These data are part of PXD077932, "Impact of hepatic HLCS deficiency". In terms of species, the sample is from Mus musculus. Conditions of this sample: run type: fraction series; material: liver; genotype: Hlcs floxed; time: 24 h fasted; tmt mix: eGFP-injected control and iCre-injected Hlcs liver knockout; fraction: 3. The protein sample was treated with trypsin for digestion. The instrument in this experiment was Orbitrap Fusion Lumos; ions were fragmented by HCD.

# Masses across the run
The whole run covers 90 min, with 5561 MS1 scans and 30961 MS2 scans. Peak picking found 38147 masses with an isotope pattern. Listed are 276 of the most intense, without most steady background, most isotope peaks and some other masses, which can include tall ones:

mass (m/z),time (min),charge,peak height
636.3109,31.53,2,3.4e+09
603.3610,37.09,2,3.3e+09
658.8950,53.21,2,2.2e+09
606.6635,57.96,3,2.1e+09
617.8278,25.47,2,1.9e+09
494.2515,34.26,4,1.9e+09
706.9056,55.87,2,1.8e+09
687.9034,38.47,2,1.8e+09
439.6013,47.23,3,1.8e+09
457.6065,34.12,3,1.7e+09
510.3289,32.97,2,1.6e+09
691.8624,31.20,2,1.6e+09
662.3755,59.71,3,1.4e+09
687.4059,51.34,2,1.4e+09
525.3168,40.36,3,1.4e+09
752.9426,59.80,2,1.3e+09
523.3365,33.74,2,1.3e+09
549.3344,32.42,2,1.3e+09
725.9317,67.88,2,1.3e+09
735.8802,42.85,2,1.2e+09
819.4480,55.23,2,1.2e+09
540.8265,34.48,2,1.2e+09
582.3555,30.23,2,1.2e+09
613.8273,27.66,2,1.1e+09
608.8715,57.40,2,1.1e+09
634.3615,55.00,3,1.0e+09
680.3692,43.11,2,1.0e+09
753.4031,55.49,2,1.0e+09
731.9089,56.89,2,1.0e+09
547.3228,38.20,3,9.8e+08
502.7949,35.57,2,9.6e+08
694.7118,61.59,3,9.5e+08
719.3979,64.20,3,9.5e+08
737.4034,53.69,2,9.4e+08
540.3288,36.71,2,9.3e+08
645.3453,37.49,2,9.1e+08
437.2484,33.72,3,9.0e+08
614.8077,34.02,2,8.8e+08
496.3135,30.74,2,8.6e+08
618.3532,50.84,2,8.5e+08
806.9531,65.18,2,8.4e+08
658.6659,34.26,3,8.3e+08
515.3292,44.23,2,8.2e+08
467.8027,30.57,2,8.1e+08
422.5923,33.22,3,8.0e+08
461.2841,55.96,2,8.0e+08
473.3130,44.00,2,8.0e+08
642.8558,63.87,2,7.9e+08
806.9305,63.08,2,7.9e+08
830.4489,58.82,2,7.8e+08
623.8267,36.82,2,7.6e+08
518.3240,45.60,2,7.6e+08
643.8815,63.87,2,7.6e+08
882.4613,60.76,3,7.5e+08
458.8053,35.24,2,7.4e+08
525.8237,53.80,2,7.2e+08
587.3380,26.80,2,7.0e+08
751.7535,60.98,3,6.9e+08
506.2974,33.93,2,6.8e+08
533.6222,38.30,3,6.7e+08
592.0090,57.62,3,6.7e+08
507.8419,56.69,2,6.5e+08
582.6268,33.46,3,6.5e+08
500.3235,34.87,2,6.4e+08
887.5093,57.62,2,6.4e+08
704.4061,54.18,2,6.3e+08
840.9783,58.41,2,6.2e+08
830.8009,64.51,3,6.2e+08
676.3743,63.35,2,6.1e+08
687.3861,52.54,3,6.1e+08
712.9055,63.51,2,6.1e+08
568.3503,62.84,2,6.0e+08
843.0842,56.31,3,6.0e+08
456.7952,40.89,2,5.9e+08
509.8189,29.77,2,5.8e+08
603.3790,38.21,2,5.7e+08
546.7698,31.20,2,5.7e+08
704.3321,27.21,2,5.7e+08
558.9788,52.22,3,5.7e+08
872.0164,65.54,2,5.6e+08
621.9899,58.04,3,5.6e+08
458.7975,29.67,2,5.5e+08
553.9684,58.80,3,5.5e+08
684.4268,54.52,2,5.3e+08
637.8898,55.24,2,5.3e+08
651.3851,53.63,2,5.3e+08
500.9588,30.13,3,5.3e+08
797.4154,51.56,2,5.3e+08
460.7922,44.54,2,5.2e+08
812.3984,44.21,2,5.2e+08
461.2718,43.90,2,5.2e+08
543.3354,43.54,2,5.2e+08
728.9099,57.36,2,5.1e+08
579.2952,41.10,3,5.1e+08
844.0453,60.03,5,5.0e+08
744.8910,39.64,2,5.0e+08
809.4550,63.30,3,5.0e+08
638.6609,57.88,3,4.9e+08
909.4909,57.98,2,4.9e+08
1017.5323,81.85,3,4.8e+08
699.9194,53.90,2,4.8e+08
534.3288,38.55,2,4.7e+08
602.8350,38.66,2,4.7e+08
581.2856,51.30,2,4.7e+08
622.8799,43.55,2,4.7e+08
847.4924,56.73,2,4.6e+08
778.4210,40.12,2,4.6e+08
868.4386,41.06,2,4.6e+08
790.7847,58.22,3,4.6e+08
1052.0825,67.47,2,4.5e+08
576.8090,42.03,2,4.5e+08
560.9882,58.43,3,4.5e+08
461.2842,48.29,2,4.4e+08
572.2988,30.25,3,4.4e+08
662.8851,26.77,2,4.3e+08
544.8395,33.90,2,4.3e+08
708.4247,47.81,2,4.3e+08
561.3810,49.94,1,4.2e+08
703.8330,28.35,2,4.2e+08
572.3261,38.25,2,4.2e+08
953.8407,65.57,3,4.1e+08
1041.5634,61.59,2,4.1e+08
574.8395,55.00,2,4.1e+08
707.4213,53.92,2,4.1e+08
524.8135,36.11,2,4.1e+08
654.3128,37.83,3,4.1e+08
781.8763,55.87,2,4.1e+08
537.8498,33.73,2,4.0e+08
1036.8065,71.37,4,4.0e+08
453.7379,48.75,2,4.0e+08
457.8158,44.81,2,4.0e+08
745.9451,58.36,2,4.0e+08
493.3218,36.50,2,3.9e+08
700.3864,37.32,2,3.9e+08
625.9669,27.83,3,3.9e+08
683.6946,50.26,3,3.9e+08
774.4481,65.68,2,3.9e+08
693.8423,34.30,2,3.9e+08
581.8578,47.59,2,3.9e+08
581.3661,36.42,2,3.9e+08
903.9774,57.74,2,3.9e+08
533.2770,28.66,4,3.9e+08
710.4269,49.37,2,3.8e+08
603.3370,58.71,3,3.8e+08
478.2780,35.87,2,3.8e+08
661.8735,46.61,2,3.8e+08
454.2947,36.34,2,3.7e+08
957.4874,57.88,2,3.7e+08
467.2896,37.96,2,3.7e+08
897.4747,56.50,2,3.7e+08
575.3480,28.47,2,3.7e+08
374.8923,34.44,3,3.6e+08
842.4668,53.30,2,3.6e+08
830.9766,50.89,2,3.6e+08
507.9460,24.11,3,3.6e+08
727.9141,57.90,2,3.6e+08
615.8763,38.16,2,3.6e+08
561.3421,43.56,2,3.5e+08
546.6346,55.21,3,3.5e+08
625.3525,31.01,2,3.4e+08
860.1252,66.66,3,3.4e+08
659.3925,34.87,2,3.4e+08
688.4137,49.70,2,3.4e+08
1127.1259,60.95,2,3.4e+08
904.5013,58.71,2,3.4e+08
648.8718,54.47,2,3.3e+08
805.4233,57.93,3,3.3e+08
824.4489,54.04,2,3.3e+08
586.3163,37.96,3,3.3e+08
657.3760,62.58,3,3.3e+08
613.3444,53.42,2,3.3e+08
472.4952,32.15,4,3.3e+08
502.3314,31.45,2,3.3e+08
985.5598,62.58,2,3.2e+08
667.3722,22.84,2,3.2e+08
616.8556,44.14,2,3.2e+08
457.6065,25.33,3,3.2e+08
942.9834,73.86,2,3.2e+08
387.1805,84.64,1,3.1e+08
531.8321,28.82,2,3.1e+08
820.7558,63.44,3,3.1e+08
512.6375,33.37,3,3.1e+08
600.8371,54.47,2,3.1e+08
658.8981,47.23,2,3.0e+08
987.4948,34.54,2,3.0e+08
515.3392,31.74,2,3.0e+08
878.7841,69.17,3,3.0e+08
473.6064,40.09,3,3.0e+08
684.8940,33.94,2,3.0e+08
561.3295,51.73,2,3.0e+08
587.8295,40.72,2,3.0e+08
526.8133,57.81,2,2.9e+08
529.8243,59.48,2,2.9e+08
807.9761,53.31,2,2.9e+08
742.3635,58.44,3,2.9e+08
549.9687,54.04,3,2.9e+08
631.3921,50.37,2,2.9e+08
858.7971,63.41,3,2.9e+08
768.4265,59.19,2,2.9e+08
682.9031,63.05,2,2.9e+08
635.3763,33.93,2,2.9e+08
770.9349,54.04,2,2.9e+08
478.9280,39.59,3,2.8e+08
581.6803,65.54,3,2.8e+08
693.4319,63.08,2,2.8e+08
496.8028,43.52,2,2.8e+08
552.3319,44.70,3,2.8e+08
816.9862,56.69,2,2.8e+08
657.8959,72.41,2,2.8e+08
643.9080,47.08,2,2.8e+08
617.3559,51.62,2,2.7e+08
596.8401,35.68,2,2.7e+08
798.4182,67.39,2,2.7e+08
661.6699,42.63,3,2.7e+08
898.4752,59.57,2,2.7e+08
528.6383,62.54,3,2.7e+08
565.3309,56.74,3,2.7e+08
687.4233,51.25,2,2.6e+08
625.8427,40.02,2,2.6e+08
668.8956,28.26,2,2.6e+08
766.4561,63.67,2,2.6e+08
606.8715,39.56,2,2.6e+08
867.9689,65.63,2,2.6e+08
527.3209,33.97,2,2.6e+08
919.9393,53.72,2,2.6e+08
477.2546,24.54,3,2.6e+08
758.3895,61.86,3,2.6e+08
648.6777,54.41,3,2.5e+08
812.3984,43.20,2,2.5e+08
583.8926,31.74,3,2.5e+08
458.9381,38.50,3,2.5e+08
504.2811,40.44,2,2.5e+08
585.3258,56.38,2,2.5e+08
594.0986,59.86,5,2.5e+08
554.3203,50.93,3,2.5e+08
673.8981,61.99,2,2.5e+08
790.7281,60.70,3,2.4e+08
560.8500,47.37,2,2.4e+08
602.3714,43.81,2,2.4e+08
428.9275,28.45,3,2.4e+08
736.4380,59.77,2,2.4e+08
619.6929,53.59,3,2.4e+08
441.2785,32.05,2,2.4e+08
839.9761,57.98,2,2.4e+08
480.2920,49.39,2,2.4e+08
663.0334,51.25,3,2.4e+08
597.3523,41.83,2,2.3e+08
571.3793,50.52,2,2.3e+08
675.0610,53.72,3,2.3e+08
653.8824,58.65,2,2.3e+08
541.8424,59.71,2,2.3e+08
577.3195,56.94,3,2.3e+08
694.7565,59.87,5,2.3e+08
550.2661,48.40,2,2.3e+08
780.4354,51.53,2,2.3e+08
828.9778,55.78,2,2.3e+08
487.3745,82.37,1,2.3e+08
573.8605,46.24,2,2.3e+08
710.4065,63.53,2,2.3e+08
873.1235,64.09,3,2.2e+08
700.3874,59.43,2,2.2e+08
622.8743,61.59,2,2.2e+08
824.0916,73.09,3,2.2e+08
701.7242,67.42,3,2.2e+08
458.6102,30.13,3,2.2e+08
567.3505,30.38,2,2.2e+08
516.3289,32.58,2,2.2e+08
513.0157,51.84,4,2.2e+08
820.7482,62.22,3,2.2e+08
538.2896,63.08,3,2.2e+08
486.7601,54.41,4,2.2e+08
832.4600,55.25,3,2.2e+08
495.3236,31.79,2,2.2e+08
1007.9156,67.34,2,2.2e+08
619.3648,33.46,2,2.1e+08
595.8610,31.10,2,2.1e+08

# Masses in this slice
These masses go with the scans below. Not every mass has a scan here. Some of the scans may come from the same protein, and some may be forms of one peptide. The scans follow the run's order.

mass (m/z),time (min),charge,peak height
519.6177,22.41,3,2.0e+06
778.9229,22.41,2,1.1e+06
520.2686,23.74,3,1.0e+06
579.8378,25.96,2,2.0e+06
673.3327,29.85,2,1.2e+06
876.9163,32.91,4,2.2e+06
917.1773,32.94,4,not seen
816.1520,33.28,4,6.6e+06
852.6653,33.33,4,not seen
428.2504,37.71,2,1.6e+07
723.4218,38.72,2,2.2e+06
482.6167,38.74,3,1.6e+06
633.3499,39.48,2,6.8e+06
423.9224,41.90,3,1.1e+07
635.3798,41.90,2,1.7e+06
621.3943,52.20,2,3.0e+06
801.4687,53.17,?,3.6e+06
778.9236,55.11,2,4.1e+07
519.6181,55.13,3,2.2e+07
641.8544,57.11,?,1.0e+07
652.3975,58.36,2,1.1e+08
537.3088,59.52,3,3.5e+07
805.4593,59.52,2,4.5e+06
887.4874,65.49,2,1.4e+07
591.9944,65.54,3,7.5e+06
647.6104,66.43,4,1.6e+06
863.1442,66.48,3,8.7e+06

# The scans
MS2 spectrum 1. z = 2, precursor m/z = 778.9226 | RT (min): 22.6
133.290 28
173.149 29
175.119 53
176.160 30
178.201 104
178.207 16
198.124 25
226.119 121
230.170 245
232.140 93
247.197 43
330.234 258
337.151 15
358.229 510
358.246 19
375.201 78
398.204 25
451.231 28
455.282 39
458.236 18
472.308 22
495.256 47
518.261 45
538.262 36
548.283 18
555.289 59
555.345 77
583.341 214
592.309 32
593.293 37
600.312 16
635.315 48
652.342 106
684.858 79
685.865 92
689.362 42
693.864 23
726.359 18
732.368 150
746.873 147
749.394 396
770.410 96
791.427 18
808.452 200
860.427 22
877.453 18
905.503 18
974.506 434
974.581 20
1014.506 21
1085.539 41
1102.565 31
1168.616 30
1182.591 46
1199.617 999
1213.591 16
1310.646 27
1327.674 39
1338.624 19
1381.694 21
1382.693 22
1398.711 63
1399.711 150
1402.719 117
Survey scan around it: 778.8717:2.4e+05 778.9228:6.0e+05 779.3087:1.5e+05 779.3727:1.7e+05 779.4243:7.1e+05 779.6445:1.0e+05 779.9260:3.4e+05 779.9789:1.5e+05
Possible identities:
#1 (tmt)-QPQPQPPPPEGR (firm, 99%)
Protein: Methionine--tRNA ligase, cytoplasmic (Mars1, Q68FL6)
Ion assignments: 175.119 (y1), 232.140 (y2), 458.236 (y4), 555.289 (y5), 652.342 (y6), 749.394 (y7), 375.201 (y7(2+)), 877.453 (y8), 974.506 (y9), 1102.565 (y10), 1199.617 (y11), 600.312 (y11(2+)), 358.229 (b1), 455.282 (b2), 583.341 (b3), 808.452 (b5), 905.503 (b6), 538.262 (y5-17), 635.315 (y6-17), 732.368 (y7-17), 860.427 (y8-17), 1085.539 (y10-17), 1182.591 (y11-17), 791.427 (b5-17), 330.234 (a1), 555.345 (a3), 770.410 (parent-17(2+)), 198.124 (int PQ-28), 226.119 (int PQ), 451.231 (int PQPQ), 518.261 (int PPPPE), 548.283 (int PQPQP), 230.170 (cleaved tag)

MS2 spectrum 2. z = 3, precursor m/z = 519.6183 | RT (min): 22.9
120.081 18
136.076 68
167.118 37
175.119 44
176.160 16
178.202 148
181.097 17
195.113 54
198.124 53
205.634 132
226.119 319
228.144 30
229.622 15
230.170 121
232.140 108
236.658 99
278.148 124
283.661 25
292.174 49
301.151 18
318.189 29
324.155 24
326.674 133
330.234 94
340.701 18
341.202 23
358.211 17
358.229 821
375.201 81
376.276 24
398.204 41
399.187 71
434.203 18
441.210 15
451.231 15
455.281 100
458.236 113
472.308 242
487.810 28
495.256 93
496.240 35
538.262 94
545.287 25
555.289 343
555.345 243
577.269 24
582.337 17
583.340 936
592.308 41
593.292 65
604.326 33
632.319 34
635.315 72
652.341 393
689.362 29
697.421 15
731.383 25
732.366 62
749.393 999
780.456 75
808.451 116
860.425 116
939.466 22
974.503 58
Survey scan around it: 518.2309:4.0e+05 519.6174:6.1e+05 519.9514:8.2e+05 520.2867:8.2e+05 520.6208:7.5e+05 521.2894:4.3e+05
Same neutral mass as scan 1, in a different charge state and at about the same time. Shared peaks include scan 1's y1, y2, y4, y5, y6, y7, y7(2+) and y9.
Possible identities:
#1 (tmt)-QPQPQPPPPEGR (firm, 99%)
Protein: Methionine--tRNA ligase, cytoplasmic (Mars1, Q68FL6)
Ion assignments: 175.119 (y1), 232.140 (y2), 181.097 (y3(2+)), 458.236 (y4), 229.622 (y4(2+)), 555.289 (y5), 278.148 (y5(2+)), 652.341 (y6), 326.674 (y6(2+)), 749.393 (y7), 375.201 (y7(2+)), 974.503 (y9), 358.229 (b1), 455.281 (b2), 583.340 (b3), 808.451 (b5), 441.210 (y4-17), 538.262 (y5-17), 635.315 (y6-17), 731.383 (y7-18), 732.366 (y7-17), 860.425 (y8-17), 330.234 (a1), 555.345 (a3), 780.456 (a5), 167.118 (int PP-28), 195.113 (int PP), 198.124 (int PQ-28), 226.119 (int PQ), 324.155 (int PPE), 451.231 (int PQPQ), 230.170 (cleaved tag)

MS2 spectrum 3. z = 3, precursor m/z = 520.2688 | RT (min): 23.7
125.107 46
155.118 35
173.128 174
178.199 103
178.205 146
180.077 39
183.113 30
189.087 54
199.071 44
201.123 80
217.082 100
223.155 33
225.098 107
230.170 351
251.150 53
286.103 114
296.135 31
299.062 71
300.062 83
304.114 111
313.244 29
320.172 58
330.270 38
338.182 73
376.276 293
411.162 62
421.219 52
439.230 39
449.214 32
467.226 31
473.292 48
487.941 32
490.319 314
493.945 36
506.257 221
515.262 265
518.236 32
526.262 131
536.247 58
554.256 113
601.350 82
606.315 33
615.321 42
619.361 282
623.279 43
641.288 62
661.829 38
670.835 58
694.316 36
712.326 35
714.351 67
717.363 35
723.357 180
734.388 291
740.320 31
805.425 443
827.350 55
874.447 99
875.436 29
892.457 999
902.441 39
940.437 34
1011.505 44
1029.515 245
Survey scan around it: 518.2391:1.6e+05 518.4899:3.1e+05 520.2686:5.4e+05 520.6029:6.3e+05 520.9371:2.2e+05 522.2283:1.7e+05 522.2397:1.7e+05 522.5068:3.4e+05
Possible identities:
#1 LSESLHSADENK(tmt) (firm, 99%)
Protein: Biorientation of chromosomes in cell division protein 1-like 1 (Bod1l, E9Q6J5)
Ion assignments: 376.276 (y1), 490.319 (y2), 619.361 (y3), 734.388 (y4), 805.425 (y5), 892.457 (y6), 1029.515 (y7), 515.262 (y7(2+)), 615.321 (y9(2+)), 723.357 (y11(2+)), 201.123 (b2), 940.437 (b9), 473.292 (y2-17), 601.350 (y3-18), 717.363 (y4-17), 874.447 (y6-18), 875.436 (y6-17), 1011.505 (y7-18), 506.257 (y7-18(2+)), 606.315 (y9-18(2+)), 670.835 (y10-18(2+)), 714.351 (y11-18(2+)), 183.113 (b2-18), 173.128 (a2), 189.087 (int SE-28), 199.071 (int SE-18), 217.082 (int SE), 223.155 (int LH-28), 225.098 (int HS), 251.150 (int LH), 286.103 (int SES-18), 296.135 (int HSA), 304.114 (int SES), 320.172 (int SLH-18), 338.182 (int SLH), 411.162 (int HSAD), 467.226 (int ESLH), 230.170 (cleaved tag)

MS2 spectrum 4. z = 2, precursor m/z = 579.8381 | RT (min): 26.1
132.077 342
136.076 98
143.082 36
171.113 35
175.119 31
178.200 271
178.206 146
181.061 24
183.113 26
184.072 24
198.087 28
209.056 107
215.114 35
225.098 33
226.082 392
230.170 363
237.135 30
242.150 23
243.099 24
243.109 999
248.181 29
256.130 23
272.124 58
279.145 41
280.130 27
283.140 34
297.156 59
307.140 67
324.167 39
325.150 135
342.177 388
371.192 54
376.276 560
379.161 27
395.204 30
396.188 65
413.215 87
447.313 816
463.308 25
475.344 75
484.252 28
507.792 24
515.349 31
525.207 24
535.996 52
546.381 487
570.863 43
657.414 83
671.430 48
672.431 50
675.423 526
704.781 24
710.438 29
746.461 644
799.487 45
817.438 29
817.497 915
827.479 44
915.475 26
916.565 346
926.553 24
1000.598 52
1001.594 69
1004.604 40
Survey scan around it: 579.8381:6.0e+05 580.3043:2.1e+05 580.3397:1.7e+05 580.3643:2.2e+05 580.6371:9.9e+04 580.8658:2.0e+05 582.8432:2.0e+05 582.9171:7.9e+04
Possible identities:
#1 NQVAAEVAK(tmt) (firm, 99%)
Protein: Methionine--tRNA ligase, cytoplasmic (Mars1, Q68FL6)
Ion assignments: 376.276 (y1), 447.313 (y2), 546.381 (y3), 675.423 (y4), 746.461 (y5), 817.497 (y6), 916.565 (y7), 243.109 (b2), 342.177 (b3), 413.215 (b4), 484.252 (b5), 657.414 (y4-18), 799.487 (y6-18), 225.098 (b2-18), 226.082 (b2-17), 324.167 (b3-18), 325.150 (b3-17), 395.204 (b4-18), 396.188 (b4-17), 215.114 (a2), 143.082 (int AA), 171.113 (int VA), 242.150 (int VAA), 272.124 (int AAE), 371.192 (int VAAE), 230.170 (cleaved tag)

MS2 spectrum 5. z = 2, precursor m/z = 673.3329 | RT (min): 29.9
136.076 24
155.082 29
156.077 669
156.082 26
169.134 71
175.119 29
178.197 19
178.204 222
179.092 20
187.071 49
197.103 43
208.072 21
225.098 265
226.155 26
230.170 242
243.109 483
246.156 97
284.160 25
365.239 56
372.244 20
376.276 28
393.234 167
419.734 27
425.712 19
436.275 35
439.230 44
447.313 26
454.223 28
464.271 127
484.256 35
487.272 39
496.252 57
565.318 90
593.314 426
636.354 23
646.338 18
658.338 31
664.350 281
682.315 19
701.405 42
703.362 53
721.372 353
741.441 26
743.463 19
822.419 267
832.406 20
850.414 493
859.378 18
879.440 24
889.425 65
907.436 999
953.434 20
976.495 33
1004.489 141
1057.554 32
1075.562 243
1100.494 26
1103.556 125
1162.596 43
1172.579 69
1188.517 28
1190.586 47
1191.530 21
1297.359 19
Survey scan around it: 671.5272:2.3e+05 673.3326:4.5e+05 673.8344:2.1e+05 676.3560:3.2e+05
Possible identities:
#1 (tmt)-YAEAGEGPVSH (firm, 99%)
Protein: Microsomal triglyceride transfer protein large subunit (Mttp, O08601)
Ion assignments: 156.077 (y1), 243.109 (y2), 439.230 (y4), 496.252 (y5), 682.315 (y7), 953.434 (y10), 393.234 (b1), 464.271 (b2), 593.314 (b3), 664.350 (b4), 721.372 (b5), 850.414 (b6), 907.436 (b7), 1004.489 (b8), 1103.556 (b9), 1190.586 (b10), 225.098 (y2-18), 646.338 (b4-18), 703.362 (b5-18), 832.406 (b6-18), 889.425 (b7-18), 1172.579 (b10-18), 365.239 (a1), 436.275 (a2), 565.318 (a3), 636.354 (a4), 822.419 (a6), 879.440 (a7), 976.495 (a8), 1075.562 (a9), 1162.596 (a10), 155.082 (int GP), 187.071 (int GE), 284.160 (int PVS), 136.076 (imm. Y), 230.170 (cleaved tag)

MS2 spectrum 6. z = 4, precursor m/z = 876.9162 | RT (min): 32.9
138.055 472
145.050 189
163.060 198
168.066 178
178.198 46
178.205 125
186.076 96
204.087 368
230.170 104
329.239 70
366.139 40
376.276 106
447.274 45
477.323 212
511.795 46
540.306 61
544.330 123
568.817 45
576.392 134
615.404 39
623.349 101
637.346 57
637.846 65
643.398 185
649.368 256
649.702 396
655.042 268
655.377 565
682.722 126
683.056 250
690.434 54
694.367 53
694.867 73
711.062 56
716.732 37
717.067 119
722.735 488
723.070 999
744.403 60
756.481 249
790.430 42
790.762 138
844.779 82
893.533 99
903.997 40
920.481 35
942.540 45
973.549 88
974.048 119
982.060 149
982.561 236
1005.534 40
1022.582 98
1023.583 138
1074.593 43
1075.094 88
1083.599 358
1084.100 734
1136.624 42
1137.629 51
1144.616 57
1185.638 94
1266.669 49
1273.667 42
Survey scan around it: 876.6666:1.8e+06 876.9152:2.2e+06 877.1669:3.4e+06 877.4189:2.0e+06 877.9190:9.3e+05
Possible identities:
#1 (tmt)-VSQVLHEGGHN(HexNAc2Hex7)VTK(tmt) as its M+1 isotope (good, 90%)
Protein: UDP-glucuronosyltransferase 3A2 (Ugt3a2, Q8JZZ0)
Ion assignments: 376.276 (y1), 477.323 (y2), 576.392 (y3), 690.434 (y4), 329.239 (b1), 544.330 (b3), 643.398 (b4), 756.481 (b5), 893.533 (b6), 447.274 (b6(2+)), 1022.582 (b7), 511.795 (b7(2+)), 540.306 (b8(2+)), 1136.624 (b9), 568.817 (b9(2+)), 637.346 (b10(2+)), 694.367 (b11(2+)), 615.404 (a4), 138.055 (oxonium HexNAc fragment), 168.066 (oxonium HexNAc-2H2O), 186.076 (oxonium HexNAc-H2O), 204.087 (oxonium HexNAc), 366.139 (oxonium HexHexNAc), 655.042 (Y0(3+)), 722.735 (Y1(3+)), 790.430 (Y2(3+)), 982.060 (Y0(2+)), 1083.599 (Y1(2+)), 230.170 (cleaved tag), 637.846 (b10(2+) 13C), 655.377 (Y0(3+) 13C), 694.867 (b11(2+) 13C), 723.070 (Y1(3+) 13C), 790.762 (Y2(3+) 13C), 982.561 (Y0(2+) 13C), 1023.583 (b7 13C), 1084.100 (Y1(2+) 13C), 1137.629 (b9 13C)

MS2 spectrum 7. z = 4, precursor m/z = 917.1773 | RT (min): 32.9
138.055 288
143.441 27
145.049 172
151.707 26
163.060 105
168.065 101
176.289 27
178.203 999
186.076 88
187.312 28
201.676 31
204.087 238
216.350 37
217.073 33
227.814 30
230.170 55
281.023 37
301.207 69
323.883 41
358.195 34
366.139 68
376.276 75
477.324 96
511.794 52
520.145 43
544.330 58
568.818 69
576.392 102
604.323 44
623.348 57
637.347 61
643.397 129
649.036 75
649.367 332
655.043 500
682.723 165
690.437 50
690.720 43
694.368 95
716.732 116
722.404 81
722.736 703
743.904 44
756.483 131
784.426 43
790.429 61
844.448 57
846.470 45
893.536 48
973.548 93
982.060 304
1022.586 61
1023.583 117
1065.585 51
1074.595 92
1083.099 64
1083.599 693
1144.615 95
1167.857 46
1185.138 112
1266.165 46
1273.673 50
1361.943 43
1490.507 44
Possible identities:
#1 (tmt)-VSQVLHEGGHN(HexNAc2Hex8)VTK(tmt) (good, 90%)
Protein: UDP-glucuronosyltransferase 3A2 (Ugt3a2, Q8JZZ0)
Ion assignments: 376.276 (y1), 477.324 (y2), 576.392 (y3), 690.437 (y4), 604.323 (y9(2+)), 544.330 (b3), 643.397 (b4), 756.483 (b5), 893.536 (b6), 1022.586 (b7), 511.794 (b7(2+)), 568.818 (b9(2+)), 637.347 (b10(2+)), 694.368 (b11(2+)), 743.904 (b12(2+)), 138.055 (oxonium HexNAc fragment), 168.065 (oxonium HexNAc-2H2O), 186.076 (oxonium HexNAc-H2O), 204.087 (oxonium HexNAc), 366.139 (oxonium HexHexNAc), 655.043 (Y0(3+)), 722.736 (Y1(3+)), 790.429 (Y2(3+)), 844.448 (Y3(3+)), 982.060 (Y0(2+)), 1083.599 (Y1(2+)), 1185.138 (Y2(2+)), 1266.165 (Y3(2+)), 230.170 (cleaved tag)

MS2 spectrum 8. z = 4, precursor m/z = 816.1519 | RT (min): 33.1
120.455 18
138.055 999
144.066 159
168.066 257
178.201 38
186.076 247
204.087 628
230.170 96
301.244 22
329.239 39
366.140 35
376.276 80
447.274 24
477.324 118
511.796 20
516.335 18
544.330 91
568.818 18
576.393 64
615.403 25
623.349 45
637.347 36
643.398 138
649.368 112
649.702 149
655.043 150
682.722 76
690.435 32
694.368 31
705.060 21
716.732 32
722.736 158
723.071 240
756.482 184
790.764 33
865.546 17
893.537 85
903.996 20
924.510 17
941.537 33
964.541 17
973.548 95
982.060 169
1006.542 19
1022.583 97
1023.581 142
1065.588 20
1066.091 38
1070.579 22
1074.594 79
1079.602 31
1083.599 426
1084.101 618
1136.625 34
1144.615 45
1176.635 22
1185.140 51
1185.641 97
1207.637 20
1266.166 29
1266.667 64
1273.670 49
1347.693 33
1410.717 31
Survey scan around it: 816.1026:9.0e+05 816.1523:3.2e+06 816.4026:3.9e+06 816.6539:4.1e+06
Possible identities:
#1 (tmt)-VSQVLHEGGHN(HexNAc4Hex3)VTK(tmt) (good, 90%)
Protein: UDP-glucuronosyltransferase 3A2 (Ugt3a2, Q8JZZ0)
Ion assignments: 376.276 (y1), 477.324 (y2), 576.393 (y3), 690.435 (y4), 941.537 (y7), 1070.579 (y8), 1207.637 (y9), 329.239 (b1), 544.330 (b3), 643.398 (b4), 756.482 (b5), 893.537 (b6), 447.274 (b6(2+)), 1022.583 (b7), 511.796 (b7(2+)), 1079.602 (b8), 1136.625 (b9), 568.818 (b9(2+)), 637.347 (b10(2+)), 694.368 (b11(2+)), 924.510 (y7-17), 301.244 (a1), 516.335 (a3), 615.403 (a4), 865.546 (a6), 138.055 (oxonium HexNAc fragment), 144.066 (oxonium HexNAc fragment), 168.066 (oxonium HexNAc-2H2O), 186.076 (oxonium HexNAc-H2O), 204.087 (oxonium HexNAc), 366.140 (oxonium HexHexNAc), 655.043 (Y0(3+)), 722.736 (Y1(3+)), 982.060 (Y0(2+)), 1083.599 (Y1(2+)), 1185.140 (Y2(2+)), 1266.166 (Y3(2+)), 230.170 (cleaved tag), 723.071 (Y1(3+) 13C), 1084.101 (Y1(2+) 13C), 1185.641 (Y2(2+) 13C), 1266.667 (Y3(2+) 13C)

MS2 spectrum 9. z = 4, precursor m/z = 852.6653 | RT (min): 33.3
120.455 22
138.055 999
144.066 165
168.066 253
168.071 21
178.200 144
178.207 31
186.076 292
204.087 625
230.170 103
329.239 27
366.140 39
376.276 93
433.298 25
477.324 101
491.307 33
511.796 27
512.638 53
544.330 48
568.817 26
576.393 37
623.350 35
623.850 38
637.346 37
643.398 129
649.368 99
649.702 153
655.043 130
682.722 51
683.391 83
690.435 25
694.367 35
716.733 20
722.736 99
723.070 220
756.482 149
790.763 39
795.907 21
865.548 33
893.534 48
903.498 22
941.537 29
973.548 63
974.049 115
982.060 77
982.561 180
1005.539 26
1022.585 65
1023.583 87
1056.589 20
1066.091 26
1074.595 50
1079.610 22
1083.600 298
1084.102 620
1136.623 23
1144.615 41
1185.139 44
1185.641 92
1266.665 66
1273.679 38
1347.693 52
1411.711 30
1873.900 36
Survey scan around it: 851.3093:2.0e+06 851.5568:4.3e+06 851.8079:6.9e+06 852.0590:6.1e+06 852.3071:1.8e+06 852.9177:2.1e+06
Possible identities:
#1 (tmt)-VSQVLHEGGHNVTK(tmt) with an N-glycan of about 1445 Da, composition not settled (good, 90%)
Protein: UDP-glucuronosyltransferase 3A2 (Ugt3a2, Q8JZZ0)
Ion assignments: 376.276 (y1), 477.324 (y2), 576.393 (y3), 690.435 (y4), 941.537 (y7), 329.239 (b1), 544.330 (b3), 643.398 (b4), 756.482 (b5), 893.534 (b6), 1022.585 (b7), 511.796 (b7(2+)), 1079.610 (b8), 1136.623 (b9), 568.817 (b9(2+)), 1273.679 (b10), 637.346 (b10(2+)), 694.367 (b11(2+)), 865.548 (a6), 138.055 (oxonium HexNAc fragment), 144.066 (oxonium HexNAc fragment), 168.066 (oxonium HexNAc-2H2O), 186.076 (oxonium HexNAc-H2O), 204.087 (oxonium HexNAc), 366.140 (oxonium HexHexNAc), 655.043 (Y0(3+)), 722.736 (Y1(3+)), 982.060 (Y0(2+)), 1083.600 (Y1(2+)), 1185.139 (Y2(2+)), 230.170 (cleaved tag), 723.070 (Y1(3+) 13C), 1084.102 (Y1(2+) 13C), 1185.641 (Y2(2+) 13C)

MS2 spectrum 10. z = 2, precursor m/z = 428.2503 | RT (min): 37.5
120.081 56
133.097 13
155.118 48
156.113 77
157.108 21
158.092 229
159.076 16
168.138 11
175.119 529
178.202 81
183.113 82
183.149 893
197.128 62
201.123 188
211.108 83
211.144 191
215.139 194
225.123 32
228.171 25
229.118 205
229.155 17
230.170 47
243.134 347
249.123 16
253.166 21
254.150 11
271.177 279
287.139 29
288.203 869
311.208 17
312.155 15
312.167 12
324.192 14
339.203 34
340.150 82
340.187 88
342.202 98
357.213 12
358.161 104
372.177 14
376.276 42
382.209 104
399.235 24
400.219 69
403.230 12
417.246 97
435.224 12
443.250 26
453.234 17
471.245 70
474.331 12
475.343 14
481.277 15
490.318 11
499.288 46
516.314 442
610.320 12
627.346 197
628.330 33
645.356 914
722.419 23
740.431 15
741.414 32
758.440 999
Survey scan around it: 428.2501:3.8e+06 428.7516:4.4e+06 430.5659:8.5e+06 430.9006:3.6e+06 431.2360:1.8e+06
Possible identities:
#1 (ac)-SLIPVER (fair, 80%)
Protein: Predicted gene, 49366 (Gm49366, A0A1Y7VML8) (or a close relative), if the peptide is right
Ion assignments: 175.119 (y1), 403.230 (y3), 243.134 (b2), 157.108 (y1-18), 158.092 (y1-17), 287.139 (y2-17), 225.123 (b2-18), 215.139 (a2)

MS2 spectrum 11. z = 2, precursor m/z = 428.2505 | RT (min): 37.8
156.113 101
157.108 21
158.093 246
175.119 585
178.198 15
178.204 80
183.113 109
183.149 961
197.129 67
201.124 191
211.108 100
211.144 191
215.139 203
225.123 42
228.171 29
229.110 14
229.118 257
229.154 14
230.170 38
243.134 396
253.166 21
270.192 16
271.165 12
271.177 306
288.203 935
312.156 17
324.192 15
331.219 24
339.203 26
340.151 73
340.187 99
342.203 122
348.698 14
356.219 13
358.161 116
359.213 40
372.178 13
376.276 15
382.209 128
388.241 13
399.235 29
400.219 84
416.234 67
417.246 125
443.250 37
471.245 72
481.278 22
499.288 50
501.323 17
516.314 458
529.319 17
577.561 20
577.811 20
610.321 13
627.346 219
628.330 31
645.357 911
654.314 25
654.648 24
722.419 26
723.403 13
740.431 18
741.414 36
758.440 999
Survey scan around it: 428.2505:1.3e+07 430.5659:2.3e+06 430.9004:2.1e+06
Possible identities:
#1 (ac)-SLIPVER (good, 85%)
Protein: Predicted gene, 49366 (Gm49366, A0A1Y7VML8) (or a close relative)
Ion assignments: 175.119 (y1), 243.134 (b2), 356.219 (b3), 157.108 (y1-18), 158.093 (y1-17), 225.123 (b2-18), 215.139 (a2)

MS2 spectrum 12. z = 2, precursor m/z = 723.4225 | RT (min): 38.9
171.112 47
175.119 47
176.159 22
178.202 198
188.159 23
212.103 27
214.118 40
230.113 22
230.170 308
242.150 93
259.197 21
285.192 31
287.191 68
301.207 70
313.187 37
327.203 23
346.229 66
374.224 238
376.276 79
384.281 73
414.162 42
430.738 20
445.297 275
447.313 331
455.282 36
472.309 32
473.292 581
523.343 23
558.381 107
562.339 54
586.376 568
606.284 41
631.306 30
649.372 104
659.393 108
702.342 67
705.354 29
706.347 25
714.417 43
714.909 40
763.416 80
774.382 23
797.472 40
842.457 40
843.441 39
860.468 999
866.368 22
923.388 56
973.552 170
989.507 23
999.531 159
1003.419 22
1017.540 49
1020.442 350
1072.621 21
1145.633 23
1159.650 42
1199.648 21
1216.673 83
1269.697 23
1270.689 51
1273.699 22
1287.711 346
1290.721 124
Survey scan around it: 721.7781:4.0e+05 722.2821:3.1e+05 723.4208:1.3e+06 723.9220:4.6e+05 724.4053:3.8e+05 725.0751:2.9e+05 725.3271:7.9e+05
Possible identities:
#1 (tmt)-AATLPNTGDK(tmt) (firm, 99%)
Protein: Nitric oxide synthase-interacting protein (Nosip, A0A1B0GSR8)
Ion assignments: 376.276 (y1), 649.372 (y4), 763.416 (y5), 860.468 (y6), 430.738 (y6(2+)), 973.552 (y7), 1145.633 (y9), 301.207 (b1), 473.292 (b3), 586.376 (b4), 797.472 (b6), 842.457 (y6-18), 843.441 (y6-17), 455.282 (b3-18), 445.297 (a3), 558.381 (a4), 714.417 (parent-18(2+)), 714.909 (parent-17(2+)), 212.103 (int PN), 230.170 (cleaved tag)

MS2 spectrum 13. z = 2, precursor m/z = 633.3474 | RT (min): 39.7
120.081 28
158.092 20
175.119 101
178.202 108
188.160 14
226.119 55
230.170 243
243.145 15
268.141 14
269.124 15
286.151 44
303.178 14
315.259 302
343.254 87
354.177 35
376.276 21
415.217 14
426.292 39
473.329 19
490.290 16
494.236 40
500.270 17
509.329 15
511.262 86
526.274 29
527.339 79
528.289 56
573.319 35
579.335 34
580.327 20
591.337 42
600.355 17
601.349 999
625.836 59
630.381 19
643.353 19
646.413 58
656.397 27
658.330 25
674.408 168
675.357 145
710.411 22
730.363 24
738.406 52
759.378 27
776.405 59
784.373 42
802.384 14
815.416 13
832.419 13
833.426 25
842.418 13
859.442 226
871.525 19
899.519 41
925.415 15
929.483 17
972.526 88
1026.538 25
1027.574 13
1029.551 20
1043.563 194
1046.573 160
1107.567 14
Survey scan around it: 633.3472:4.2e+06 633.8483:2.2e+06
Possible identities:
#1 (tmt)-IM(ox)TFPQQR (firm, 99%)
Protein: sn-1-specific diacylglycerol lipase ABHD11 (Abhd11, Q8K4F5)
Ion assignments: 175.119 (y1), 303.178 (y2), 528.289 (y4), 675.357 (y5), 776.405 (y6), 343.254 (b1), 490.290 (b2), 591.337 (b3), 738.406 (b4), 158.092 (y1-17), 286.151 (y2-17), 511.262 (y4-17), 658.330 (y5-17), 759.378 (y6-17), 859.442 (y7-64), 426.292 (b2-64), 527.339 (b3-64), 674.408 (b4-64), 899.519 (b6-64), 1027.574 (b7-64), 315.259 (a1), 710.411 (a4), 601.349 (parent-64(2+)), 354.177 (int PQQ), 120.081 (imm. F), 230.170 (cleaved tag)

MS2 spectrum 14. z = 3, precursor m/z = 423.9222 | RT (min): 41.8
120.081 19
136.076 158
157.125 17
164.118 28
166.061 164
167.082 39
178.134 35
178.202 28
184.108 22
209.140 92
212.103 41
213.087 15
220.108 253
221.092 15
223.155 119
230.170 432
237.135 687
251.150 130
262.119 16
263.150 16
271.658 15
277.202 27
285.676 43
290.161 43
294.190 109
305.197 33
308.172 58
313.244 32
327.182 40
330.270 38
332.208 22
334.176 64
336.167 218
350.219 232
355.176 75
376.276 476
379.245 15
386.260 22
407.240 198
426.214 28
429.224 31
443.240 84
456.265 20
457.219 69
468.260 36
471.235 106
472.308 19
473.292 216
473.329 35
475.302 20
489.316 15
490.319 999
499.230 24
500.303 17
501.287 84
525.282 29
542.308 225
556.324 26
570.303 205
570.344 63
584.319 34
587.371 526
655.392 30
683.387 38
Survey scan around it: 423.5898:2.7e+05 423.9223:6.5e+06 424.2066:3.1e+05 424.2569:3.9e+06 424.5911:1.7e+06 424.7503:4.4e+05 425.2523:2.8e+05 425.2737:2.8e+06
Possible identities:
#1 VHIGYLPNK(tmt) (firm, 99%)
Protein: GTP cyclohydrolase 1 (Gch1, Q05915)
Ion assignments: 376.276 (y1), 490.319 (y2), 587.371 (y3), 294.190 (y3(2+)), 237.135 (b2), 350.219 (b3), 407.240 (b4), 570.303 (b5), 683.387 (b6), 472.308 (y2-18), 473.292 (y2-17), 570.344 (y3-17), 285.676 (y3-17(2+)), 332.208 (b3-18), 209.140 (a2), 379.245 (a4), 542.308 (a5), 655.392 (a6), 184.108 (int PN-28), 212.103 (int PN), 221.092 (int GY), 223.155 (int HI-28), 251.150 (int HI), 308.172 (int HIG), 334.176 (int IGY), 471.235 (int HIGY), 136.076 (imm. Y), 230.170 (cleaved tag)

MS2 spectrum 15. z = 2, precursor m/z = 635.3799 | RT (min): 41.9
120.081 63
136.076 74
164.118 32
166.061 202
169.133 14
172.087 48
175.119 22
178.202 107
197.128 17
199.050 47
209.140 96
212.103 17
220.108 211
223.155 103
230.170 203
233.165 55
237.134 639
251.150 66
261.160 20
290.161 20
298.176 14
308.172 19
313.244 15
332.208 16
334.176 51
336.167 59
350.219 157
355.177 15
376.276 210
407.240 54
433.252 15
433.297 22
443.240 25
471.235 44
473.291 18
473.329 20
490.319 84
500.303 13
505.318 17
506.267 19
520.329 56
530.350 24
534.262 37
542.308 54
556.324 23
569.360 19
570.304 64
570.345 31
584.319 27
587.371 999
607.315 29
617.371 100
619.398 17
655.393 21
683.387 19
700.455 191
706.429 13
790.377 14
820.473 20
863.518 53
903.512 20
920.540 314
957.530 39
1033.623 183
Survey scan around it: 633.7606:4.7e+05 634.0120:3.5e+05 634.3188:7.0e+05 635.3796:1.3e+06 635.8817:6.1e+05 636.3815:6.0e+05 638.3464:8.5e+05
Same neutral mass as scan 14, in a different charge state and at about the same time. Shared peaks include that scan's b2, b3, b4, b5, b6, y1, y2 and y3.
Possible identities:
#1 VHIGYLPNK(tmt) (firm, 99%)
Protein: GTP cyclohydrolase 1 (Gch1, Q05915)
Ion assignments: 376.276 (y1), 490.319 (y2), 587.371 (y3), 700.455 (y4), 863.518 (y5), 920.540 (y6), 1033.623 (y7), 237.134 (b2), 350.219 (b3), 407.240 (b4), 570.304 (b5), 683.387 (b6), 473.291 (y2-17), 569.360 (y3-18), 570.345 (y3-17), 903.512 (y6-17), 332.208 (b3-18), 209.140 (a2), 542.308 (a5), 655.393 (a6), 212.103 (int PN), 223.155 (int HI-28), 251.150 (int HI), 308.172 (int HIG), 334.176 (int IGY), 471.235 (int HIGY), 136.076 (imm. Y), 230.170 (cleaved tag)

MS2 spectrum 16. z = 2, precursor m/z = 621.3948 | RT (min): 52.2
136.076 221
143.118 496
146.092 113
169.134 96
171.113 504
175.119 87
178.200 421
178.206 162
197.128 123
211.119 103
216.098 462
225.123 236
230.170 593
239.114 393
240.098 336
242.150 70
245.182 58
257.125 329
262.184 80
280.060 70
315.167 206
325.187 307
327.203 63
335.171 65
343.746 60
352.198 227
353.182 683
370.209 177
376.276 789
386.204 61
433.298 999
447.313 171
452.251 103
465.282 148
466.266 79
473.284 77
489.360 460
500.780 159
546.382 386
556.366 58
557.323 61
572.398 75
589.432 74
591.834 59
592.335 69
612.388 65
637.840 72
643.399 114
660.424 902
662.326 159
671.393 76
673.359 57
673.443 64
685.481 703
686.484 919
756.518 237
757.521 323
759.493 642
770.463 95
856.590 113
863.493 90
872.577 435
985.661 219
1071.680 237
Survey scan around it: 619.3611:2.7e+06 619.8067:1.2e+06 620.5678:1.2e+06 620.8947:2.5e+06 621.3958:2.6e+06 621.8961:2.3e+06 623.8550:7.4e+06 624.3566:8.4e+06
Possible identities:
#1 QQILVNIGK(tmt) (firm, 99%)
Protein: Gasdermin-D (Gsdmd, Q9D8T2)
Ion assignments: 376.276 (y1), 433.298 (y2), 546.382 (y3), 660.424 (y4), 759.493 (y5), 872.577 (y6), 985.661 (y7), 257.125 (b2), 370.209 (b3), 643.399 (y4-17), 239.114 (b2-18), 240.098 (b2-17), 352.198 (b3-18), 353.182 (b3-17), 465.282 (b4-18), 466.266 (b4-17), 612.388 (parent-18(2+)), 143.118 (int IG-28), 171.113 (int IG), 242.150 (int QI), 327.203 (int LVN), 230.170 (cleaved tag)

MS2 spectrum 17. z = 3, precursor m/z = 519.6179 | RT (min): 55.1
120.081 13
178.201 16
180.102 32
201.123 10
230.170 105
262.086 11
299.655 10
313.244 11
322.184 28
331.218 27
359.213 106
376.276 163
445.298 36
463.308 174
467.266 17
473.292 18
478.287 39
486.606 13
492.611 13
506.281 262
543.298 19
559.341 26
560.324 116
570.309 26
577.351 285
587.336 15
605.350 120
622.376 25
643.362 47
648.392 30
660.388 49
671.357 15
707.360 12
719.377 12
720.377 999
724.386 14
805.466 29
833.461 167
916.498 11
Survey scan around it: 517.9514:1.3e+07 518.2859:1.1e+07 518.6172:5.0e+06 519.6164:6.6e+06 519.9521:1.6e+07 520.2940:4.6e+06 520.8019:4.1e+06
Possible identities:
#1 (tmt)-EFVDLM(ox)NSK(tmt) (firm, 99%)
Protein: Gamma-butyrobetaine dioxygenase (Bbox1, Q924Y0)
Ion assignments: 376.276 (y1), 463.308 (y2), 577.351 (y3), 724.386 (y4), 359.213 (b1), 506.281 (b2), 605.350 (b3), 720.377 (b4), 833.461 (b5), 445.298 (y2-18), 559.341 (y3-18), 560.324 (y3-17), 660.388 (y4-64), 707.360 (y4-17), 587.336 (b3-18), 916.498 (b6-64), 331.218 (a1), 478.287 (a2), 805.466 (a5), 262.086 (int M(ox)N), 120.081 (imm. F), 230.170 (cleaved tag)

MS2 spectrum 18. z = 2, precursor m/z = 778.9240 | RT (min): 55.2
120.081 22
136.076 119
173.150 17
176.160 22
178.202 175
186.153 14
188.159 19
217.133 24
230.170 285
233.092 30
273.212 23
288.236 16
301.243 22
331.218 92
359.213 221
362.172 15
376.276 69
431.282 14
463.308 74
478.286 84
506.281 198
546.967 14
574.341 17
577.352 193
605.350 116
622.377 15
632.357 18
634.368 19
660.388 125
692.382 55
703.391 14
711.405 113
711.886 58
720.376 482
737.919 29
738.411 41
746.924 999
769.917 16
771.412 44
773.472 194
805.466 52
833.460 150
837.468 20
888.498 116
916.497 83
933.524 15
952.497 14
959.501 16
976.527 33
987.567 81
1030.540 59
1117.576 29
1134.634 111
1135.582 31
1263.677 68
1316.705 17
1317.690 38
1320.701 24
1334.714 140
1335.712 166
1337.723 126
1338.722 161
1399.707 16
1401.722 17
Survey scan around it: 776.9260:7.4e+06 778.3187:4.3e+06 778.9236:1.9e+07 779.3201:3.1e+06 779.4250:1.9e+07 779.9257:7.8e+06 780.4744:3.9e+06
The same neutral mass as scan 17, at another charge and at about the same time. The peaks in common include that scan's b1, b2, b3, b4, b5, y1, y2 and y3.
Possible identities:
#1 (tmt)-EFVDLM(ox)NSK(tmt) (firm, 99%)
Protein: Gamma-butyrobetaine dioxygenase (Bbox1, Q924Y0)
Ion assignments: 376.276 (y1), 463.308 (y2), 577.352 (y3), 837.468 (y5), 952.497 (y6), 359.213 (b1), 506.281 (b2), 605.350 (b3), 720.376 (b4), 833.460 (b5), 660.388 (y4-64), 773.472 (y5-64), 888.498 (y6-64), 987.567 (y7-64), 1134.634 (y8-64), 916.497 (b6-64), 1030.540 (b7-64), 1117.576 (b8-64), 331.218 (a1), 478.286 (a2), 692.382 (a4), 805.466 (a5), 746.924 (parent-64(2+)), 769.917 (parent-18(2+)), 362.172 (int FVD), 120.081 (imm. F), 230.170 (cleaved tag)

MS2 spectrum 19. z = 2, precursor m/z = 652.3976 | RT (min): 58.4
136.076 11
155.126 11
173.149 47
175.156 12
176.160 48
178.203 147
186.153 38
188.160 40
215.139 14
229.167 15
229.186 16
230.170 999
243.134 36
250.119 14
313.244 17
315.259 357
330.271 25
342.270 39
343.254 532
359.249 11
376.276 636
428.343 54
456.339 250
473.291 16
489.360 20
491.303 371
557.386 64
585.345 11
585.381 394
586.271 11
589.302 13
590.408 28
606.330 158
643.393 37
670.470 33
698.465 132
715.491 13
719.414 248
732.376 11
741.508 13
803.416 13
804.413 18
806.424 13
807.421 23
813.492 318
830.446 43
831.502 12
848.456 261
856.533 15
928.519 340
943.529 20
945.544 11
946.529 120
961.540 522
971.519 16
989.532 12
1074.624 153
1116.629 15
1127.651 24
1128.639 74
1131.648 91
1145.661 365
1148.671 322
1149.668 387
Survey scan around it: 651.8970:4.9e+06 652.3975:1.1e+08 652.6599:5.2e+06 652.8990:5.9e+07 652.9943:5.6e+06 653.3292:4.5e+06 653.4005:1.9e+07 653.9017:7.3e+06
Possible identities:
#1 (tmt)-IIELDDK(tmt) (firm, 99%)
Protein: Gamma-butyrobetaine dioxygenase (Bbox1, Q924Y0)
Ion assignments: 376.276 (y1), 491.303 (y2), 606.330 (y3), 719.414 (y4), 848.456 (y5), 961.540 (y6), 343.254 (b1), 456.339 (b2), 585.381 (b3), 698.465 (b4), 813.492 (b5), 928.519 (b6), 359.249 (y1-17), 473.291 (y2-18), 589.302 (y3-17), 830.446 (y5-18), 943.529 (y6-18), 315.259 (a1), 428.343 (a2), 557.386 (a3), 670.470 (a4), 643.393 (parent-18(2+)), 215.139 (int IE-28), 243.134 (int IE), 230.170 (cleaved tag)

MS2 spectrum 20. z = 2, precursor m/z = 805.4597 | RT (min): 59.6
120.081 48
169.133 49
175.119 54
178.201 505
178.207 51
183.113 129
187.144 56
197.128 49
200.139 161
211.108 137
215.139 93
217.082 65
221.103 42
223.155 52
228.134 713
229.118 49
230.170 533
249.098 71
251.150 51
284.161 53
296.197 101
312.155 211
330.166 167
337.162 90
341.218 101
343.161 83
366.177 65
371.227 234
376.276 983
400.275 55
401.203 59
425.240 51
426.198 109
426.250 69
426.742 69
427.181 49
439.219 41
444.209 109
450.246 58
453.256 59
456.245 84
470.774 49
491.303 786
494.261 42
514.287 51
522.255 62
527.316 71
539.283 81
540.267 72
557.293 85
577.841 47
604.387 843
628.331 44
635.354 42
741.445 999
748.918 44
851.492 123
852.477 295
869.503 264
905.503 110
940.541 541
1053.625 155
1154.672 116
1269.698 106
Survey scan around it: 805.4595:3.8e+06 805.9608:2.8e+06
Possible identities:
#1 LNLDTLAQHLDK(tmt) (firm, 99%)
Protein: sn-1-specific diacylglycerol lipase ABHD11 (Abhd11, Q8K4F5)
Ion assignments: 376.276 (y1), 491.303 (y2), 604.387 (y3), 741.445 (y4), 869.503 (y5), 940.541 (y6), 470.774 (y6(2+)), 1053.625 (y7), 527.316 (y7(2+)), 1154.672 (y8), 577.841 (y8(2+)), 1269.698 (y9), 635.354 (y9(2+)), 748.918 (y11(2+)), 228.134 (b2), 341.218 (b3), 456.245 (b4), 557.293 (b5), 851.492 (y5-18), 852.477 (y5-17), 211.108 (b2-17), 439.219 (b4-17), 539.283 (b5-18), 540.267 (b5-17), 200.139 (a2), 187.144 (int TL-28), 197.128 (int TL-18), 215.139 (int TL), 217.082 (int DT), 223.155 (int HL-28), 229.118 (int LD), 251.150 (int HL), 312.155 (int LDT-18), 330.166 (int LDT), 337.162 (int AQH), 343.161 (int NLD), 366.177 (int HLD), 401.203 (int DTLA), 444.209 (int NLDT), 450.246 (int LAQH), 230.170 (cleaved tag)

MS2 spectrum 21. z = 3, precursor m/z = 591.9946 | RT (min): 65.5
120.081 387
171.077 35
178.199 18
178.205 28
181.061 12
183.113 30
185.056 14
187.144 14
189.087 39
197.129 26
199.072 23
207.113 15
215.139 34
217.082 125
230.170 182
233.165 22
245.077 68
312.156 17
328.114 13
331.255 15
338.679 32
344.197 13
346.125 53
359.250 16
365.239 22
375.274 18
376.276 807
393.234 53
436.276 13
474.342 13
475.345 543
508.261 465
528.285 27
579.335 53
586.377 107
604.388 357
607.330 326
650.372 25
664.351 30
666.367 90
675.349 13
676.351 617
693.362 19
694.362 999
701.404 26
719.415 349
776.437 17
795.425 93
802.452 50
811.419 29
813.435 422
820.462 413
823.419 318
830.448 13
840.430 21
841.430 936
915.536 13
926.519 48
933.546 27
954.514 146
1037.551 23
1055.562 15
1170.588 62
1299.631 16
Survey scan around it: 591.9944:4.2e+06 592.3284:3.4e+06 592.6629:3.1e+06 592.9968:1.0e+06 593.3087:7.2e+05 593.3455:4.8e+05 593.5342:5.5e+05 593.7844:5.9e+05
Possible identities:
#1 (tmt)-YDVSFITDEVK(tmt) (firm, 99%)
Protein: Microsomal triglyceride transfer protein large subunit (Mttp, O08601)
Ion assignments: 376.276 (y1), 475.345 (y2), 604.388 (y3), 719.415 (y4), 820.462 (y5), 933.546 (y6), 393.234 (b1), 508.261 (b2), 607.330 (b3), 694.362 (b4), 841.430 (b5), 954.514 (b6), 1055.562 (b7), 1170.588 (b8), 1299.631 (b9), 359.250 (y1-17), 586.377 (y3-18), 701.404 (y4-18), 802.452 (y5-18), 915.536 (y6-18), 676.351 (b4-18), 823.419 (b5-18), 1037.551 (b7-18), 365.239 (a1), 579.335 (a3), 666.367 (a4), 813.435 (a5), 926.519 (a6), 187.144 (int IT-28), 189.087 (int TD-28), 197.129 (int IT-18), 199.072 (int TD-18), 215.139 (int IT), 217.082 (int TD), 245.077 (int DE), 328.114 (int TDE-18), 346.125 (int TDE), 120.081 (imm. F), 230.170 (cleaved tag)

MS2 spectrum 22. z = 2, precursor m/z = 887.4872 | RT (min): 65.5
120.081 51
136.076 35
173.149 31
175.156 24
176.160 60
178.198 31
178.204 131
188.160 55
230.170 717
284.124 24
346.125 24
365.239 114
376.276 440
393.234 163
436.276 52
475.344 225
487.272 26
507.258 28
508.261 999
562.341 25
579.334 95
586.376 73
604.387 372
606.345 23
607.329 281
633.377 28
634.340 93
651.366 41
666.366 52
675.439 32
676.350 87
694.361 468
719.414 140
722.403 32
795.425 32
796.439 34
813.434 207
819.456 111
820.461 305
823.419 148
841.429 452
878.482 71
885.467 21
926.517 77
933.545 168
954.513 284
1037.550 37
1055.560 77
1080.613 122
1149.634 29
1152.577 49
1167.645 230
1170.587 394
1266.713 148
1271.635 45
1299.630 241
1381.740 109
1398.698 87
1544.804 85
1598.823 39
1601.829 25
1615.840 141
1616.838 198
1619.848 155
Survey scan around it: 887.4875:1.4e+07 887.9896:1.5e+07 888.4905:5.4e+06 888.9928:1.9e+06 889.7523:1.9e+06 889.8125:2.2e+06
Same neutral mass as scan 21, at another charge and at about the same time. Shared peaks include that scan's b8, b9, y1, y2, y3, y4, y5 and y6.
Possible identities:
#1 (tmt)-YDVSFITDEVK(tmt) (firm, 99%)
Protein: Microsomal triglyceride transfer protein large subunit (Mttp, O08601)
Ion assignments: 376.276 (y1), 475.344 (y2), 604.387 (y3), 719.414 (y4), 820.461 (y5), 933.545 (y6), 1080.613 (y7), 1167.645 (y8), 1266.713 (y9), 1381.740 (y10), 393.234 (b1), 508.261 (b2), 607.329 (b3), 694.361 (b4), 841.429 (b5), 954.513 (b6), 1055.560 (b7), 1170.587 (b8), 1299.630 (b9), 1398.698 (b10), 586.376 (y3-18), 1149.634 (y8-18), 676.350 (b4-18), 823.419 (b5-18), 1037.550 (b7-18), 1152.577 (b8-18), 365.239 (a1), 579.334 (a3), 666.366 (a4), 813.434 (a5), 926.517 (a6), 1271.635 (a9), 878.482 (parent-18(2+)), 346.125 (int TDE), 120.081 (imm. F), 136.076 (imm. Y), 230.170 (cleaved tag)

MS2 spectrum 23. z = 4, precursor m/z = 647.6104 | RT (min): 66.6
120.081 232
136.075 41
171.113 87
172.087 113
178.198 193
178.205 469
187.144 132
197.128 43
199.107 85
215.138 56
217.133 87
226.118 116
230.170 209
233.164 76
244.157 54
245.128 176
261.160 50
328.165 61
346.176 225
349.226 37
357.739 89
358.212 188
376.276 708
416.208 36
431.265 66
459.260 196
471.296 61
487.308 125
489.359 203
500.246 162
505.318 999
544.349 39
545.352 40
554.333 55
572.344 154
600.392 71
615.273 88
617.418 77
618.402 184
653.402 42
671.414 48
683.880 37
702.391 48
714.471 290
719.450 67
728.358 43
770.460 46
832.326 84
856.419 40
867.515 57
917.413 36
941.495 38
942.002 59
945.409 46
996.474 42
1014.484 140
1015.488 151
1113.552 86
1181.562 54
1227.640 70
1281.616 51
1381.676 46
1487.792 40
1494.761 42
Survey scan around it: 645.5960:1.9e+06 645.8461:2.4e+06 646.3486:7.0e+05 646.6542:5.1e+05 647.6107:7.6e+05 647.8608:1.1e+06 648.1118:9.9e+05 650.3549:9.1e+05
Possible identities:
#1 TPFLLVGTQIDLRDDPSTIEK(tmt) (good, 90%)
Protein: Cell division control protein 42 homolog (Cdc42, P60766)
Ion assignments: 376.276 (y1), 505.318 (y2), 618.402 (y3), 719.450 (y4), 199.107 (b2), 346.176 (b3), 459.260 (b4), 572.344 (b5), 671.414 (b6), 487.308 (y2-18), 244.157 (y2-18(2+)), 600.392 (y3-18), 328.165 (b3-18), 554.333 (b5-18), 653.402 (b6-18), 171.113 (a2), 431.265 (a4), 544.349 (a5), 187.144 (int TI-28), 197.128 (int TI-18), 215.138 (int TI), 217.133 (int PF-28), 233.164 (int FL-28), 245.128 (int PF), 261.160 (int FL), 358.212 (int PFL), 471.296 (int PFLL), 500.246 (int DLRD), 120.081 (imm. F), 230.170 (cleaved tag)

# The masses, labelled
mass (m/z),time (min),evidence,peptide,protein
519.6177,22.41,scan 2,(tmt)-QPQPQPPPPEGR,Mars1
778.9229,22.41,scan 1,(tmt)-QPQPQPPPPEGR,Mars1
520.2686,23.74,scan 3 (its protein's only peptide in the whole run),LSESLHSADENK(tmt),Bod1l (rests on one peptide)
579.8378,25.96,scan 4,NQVAAEVAK(tmt),Mars1
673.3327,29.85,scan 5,(tmt)-YAEAGEGPVSH,Mttp
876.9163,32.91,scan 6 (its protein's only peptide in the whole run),(tmt)-VSQVLHEGGHN(HexNAc2Hex7)VTK(tmt) as its M+1 isotope,Ugt3a2 (rests on one peptide)
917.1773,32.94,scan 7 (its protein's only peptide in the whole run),(tmt)-VSQVLHEGGHN(HexNAc2Hex8)VTK(tmt),Ugt3a2 (rests on one peptide)
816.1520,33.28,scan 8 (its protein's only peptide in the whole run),(tmt)-VSQVLHEGGHN(HexNAc4Hex3)VTK(tmt),Ugt3a2 (rests on one peptide)
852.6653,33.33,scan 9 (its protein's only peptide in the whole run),(tmt)-VSQVLHEGGHNVTK(tmt) plus an N-glycan near 1445 Da; its composition is open,Ugt3a2 (rests on one peptide)
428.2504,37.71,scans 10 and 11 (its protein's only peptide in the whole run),(ac)-SLIPVER,"Predicted gene, 49366 (A0A1Y7VML8) (or a close relative) (rests on one peptide)"
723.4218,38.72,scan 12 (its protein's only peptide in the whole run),(tmt)-AATLPNTGDK(tmt),Nosip (rests on one peptide)
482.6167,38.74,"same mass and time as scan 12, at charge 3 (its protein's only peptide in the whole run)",(tmt)-AATLPNTGDK(tmt),Nosip (rests on one peptide)
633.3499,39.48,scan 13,(tmt)-IM(ox)TFPQQR,Abhd11
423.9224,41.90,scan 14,VHIGYLPNK(tmt),Gch1
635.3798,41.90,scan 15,VHIGYLPNK(tmt),Gch1
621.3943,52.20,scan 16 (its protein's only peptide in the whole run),QQILVNIGK(tmt),Gsdmd (rests on one peptide)
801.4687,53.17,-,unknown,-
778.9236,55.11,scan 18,(tmt)-EFVDLM(ox)NSK(tmt),Bbox1
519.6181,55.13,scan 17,(tmt)-EFVDLM(ox)NSK(tmt),Bbox1
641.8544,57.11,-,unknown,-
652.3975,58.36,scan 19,(tmt)-IIELDDK(tmt),Bbox1
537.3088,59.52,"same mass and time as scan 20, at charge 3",LNLDTLAQHLDK(tmt),Abhd11
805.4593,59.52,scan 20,LNLDTLAQHLDK(tmt),Abhd11
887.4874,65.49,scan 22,(tmt)-YDVSFITDEVK(tmt),Mttp
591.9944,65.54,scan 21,(tmt)-YDVSFITDEVK(tmt),Mttp
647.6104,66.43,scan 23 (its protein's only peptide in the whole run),TPFLLVGTQIDLRDDPSTIEK(tmt),Cdc42 (rests on one peptide)
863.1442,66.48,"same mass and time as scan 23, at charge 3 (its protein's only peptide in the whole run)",TPFLLVGTQIDLRDDPSTIEK(tmt),Cdc42 (rests on one peptide)

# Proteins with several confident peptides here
- Scans 1, 2 and 4: 2 peptides of Methionine--tRNA ligase, cytoplasmic (Mars1, Q68FL6). These scans cover residues 205-216 and 869-877 of its 902 residues.
- Scans 5, 21 and 22: 2 peptides of Microsomal triglyceride transfer protein large subunit (Mttp, O08601). These scans cover residues 492-502 and 511-521 of its 894 residues.
- Scans 13 and 20: 2 peptides of sn-1-specific diacylglycerol lipase ABHD11 (Abhd11, Q8K4F5). These scans cover residues 226-245 of its 307 residues.
- Scans 17, 18 and 19: 2 peptides of Gamma-butyrobetaine dioxygenase (Bbox1, Q924Y0). These scans cover residues 277-283 and 316-324 of its 387 residues.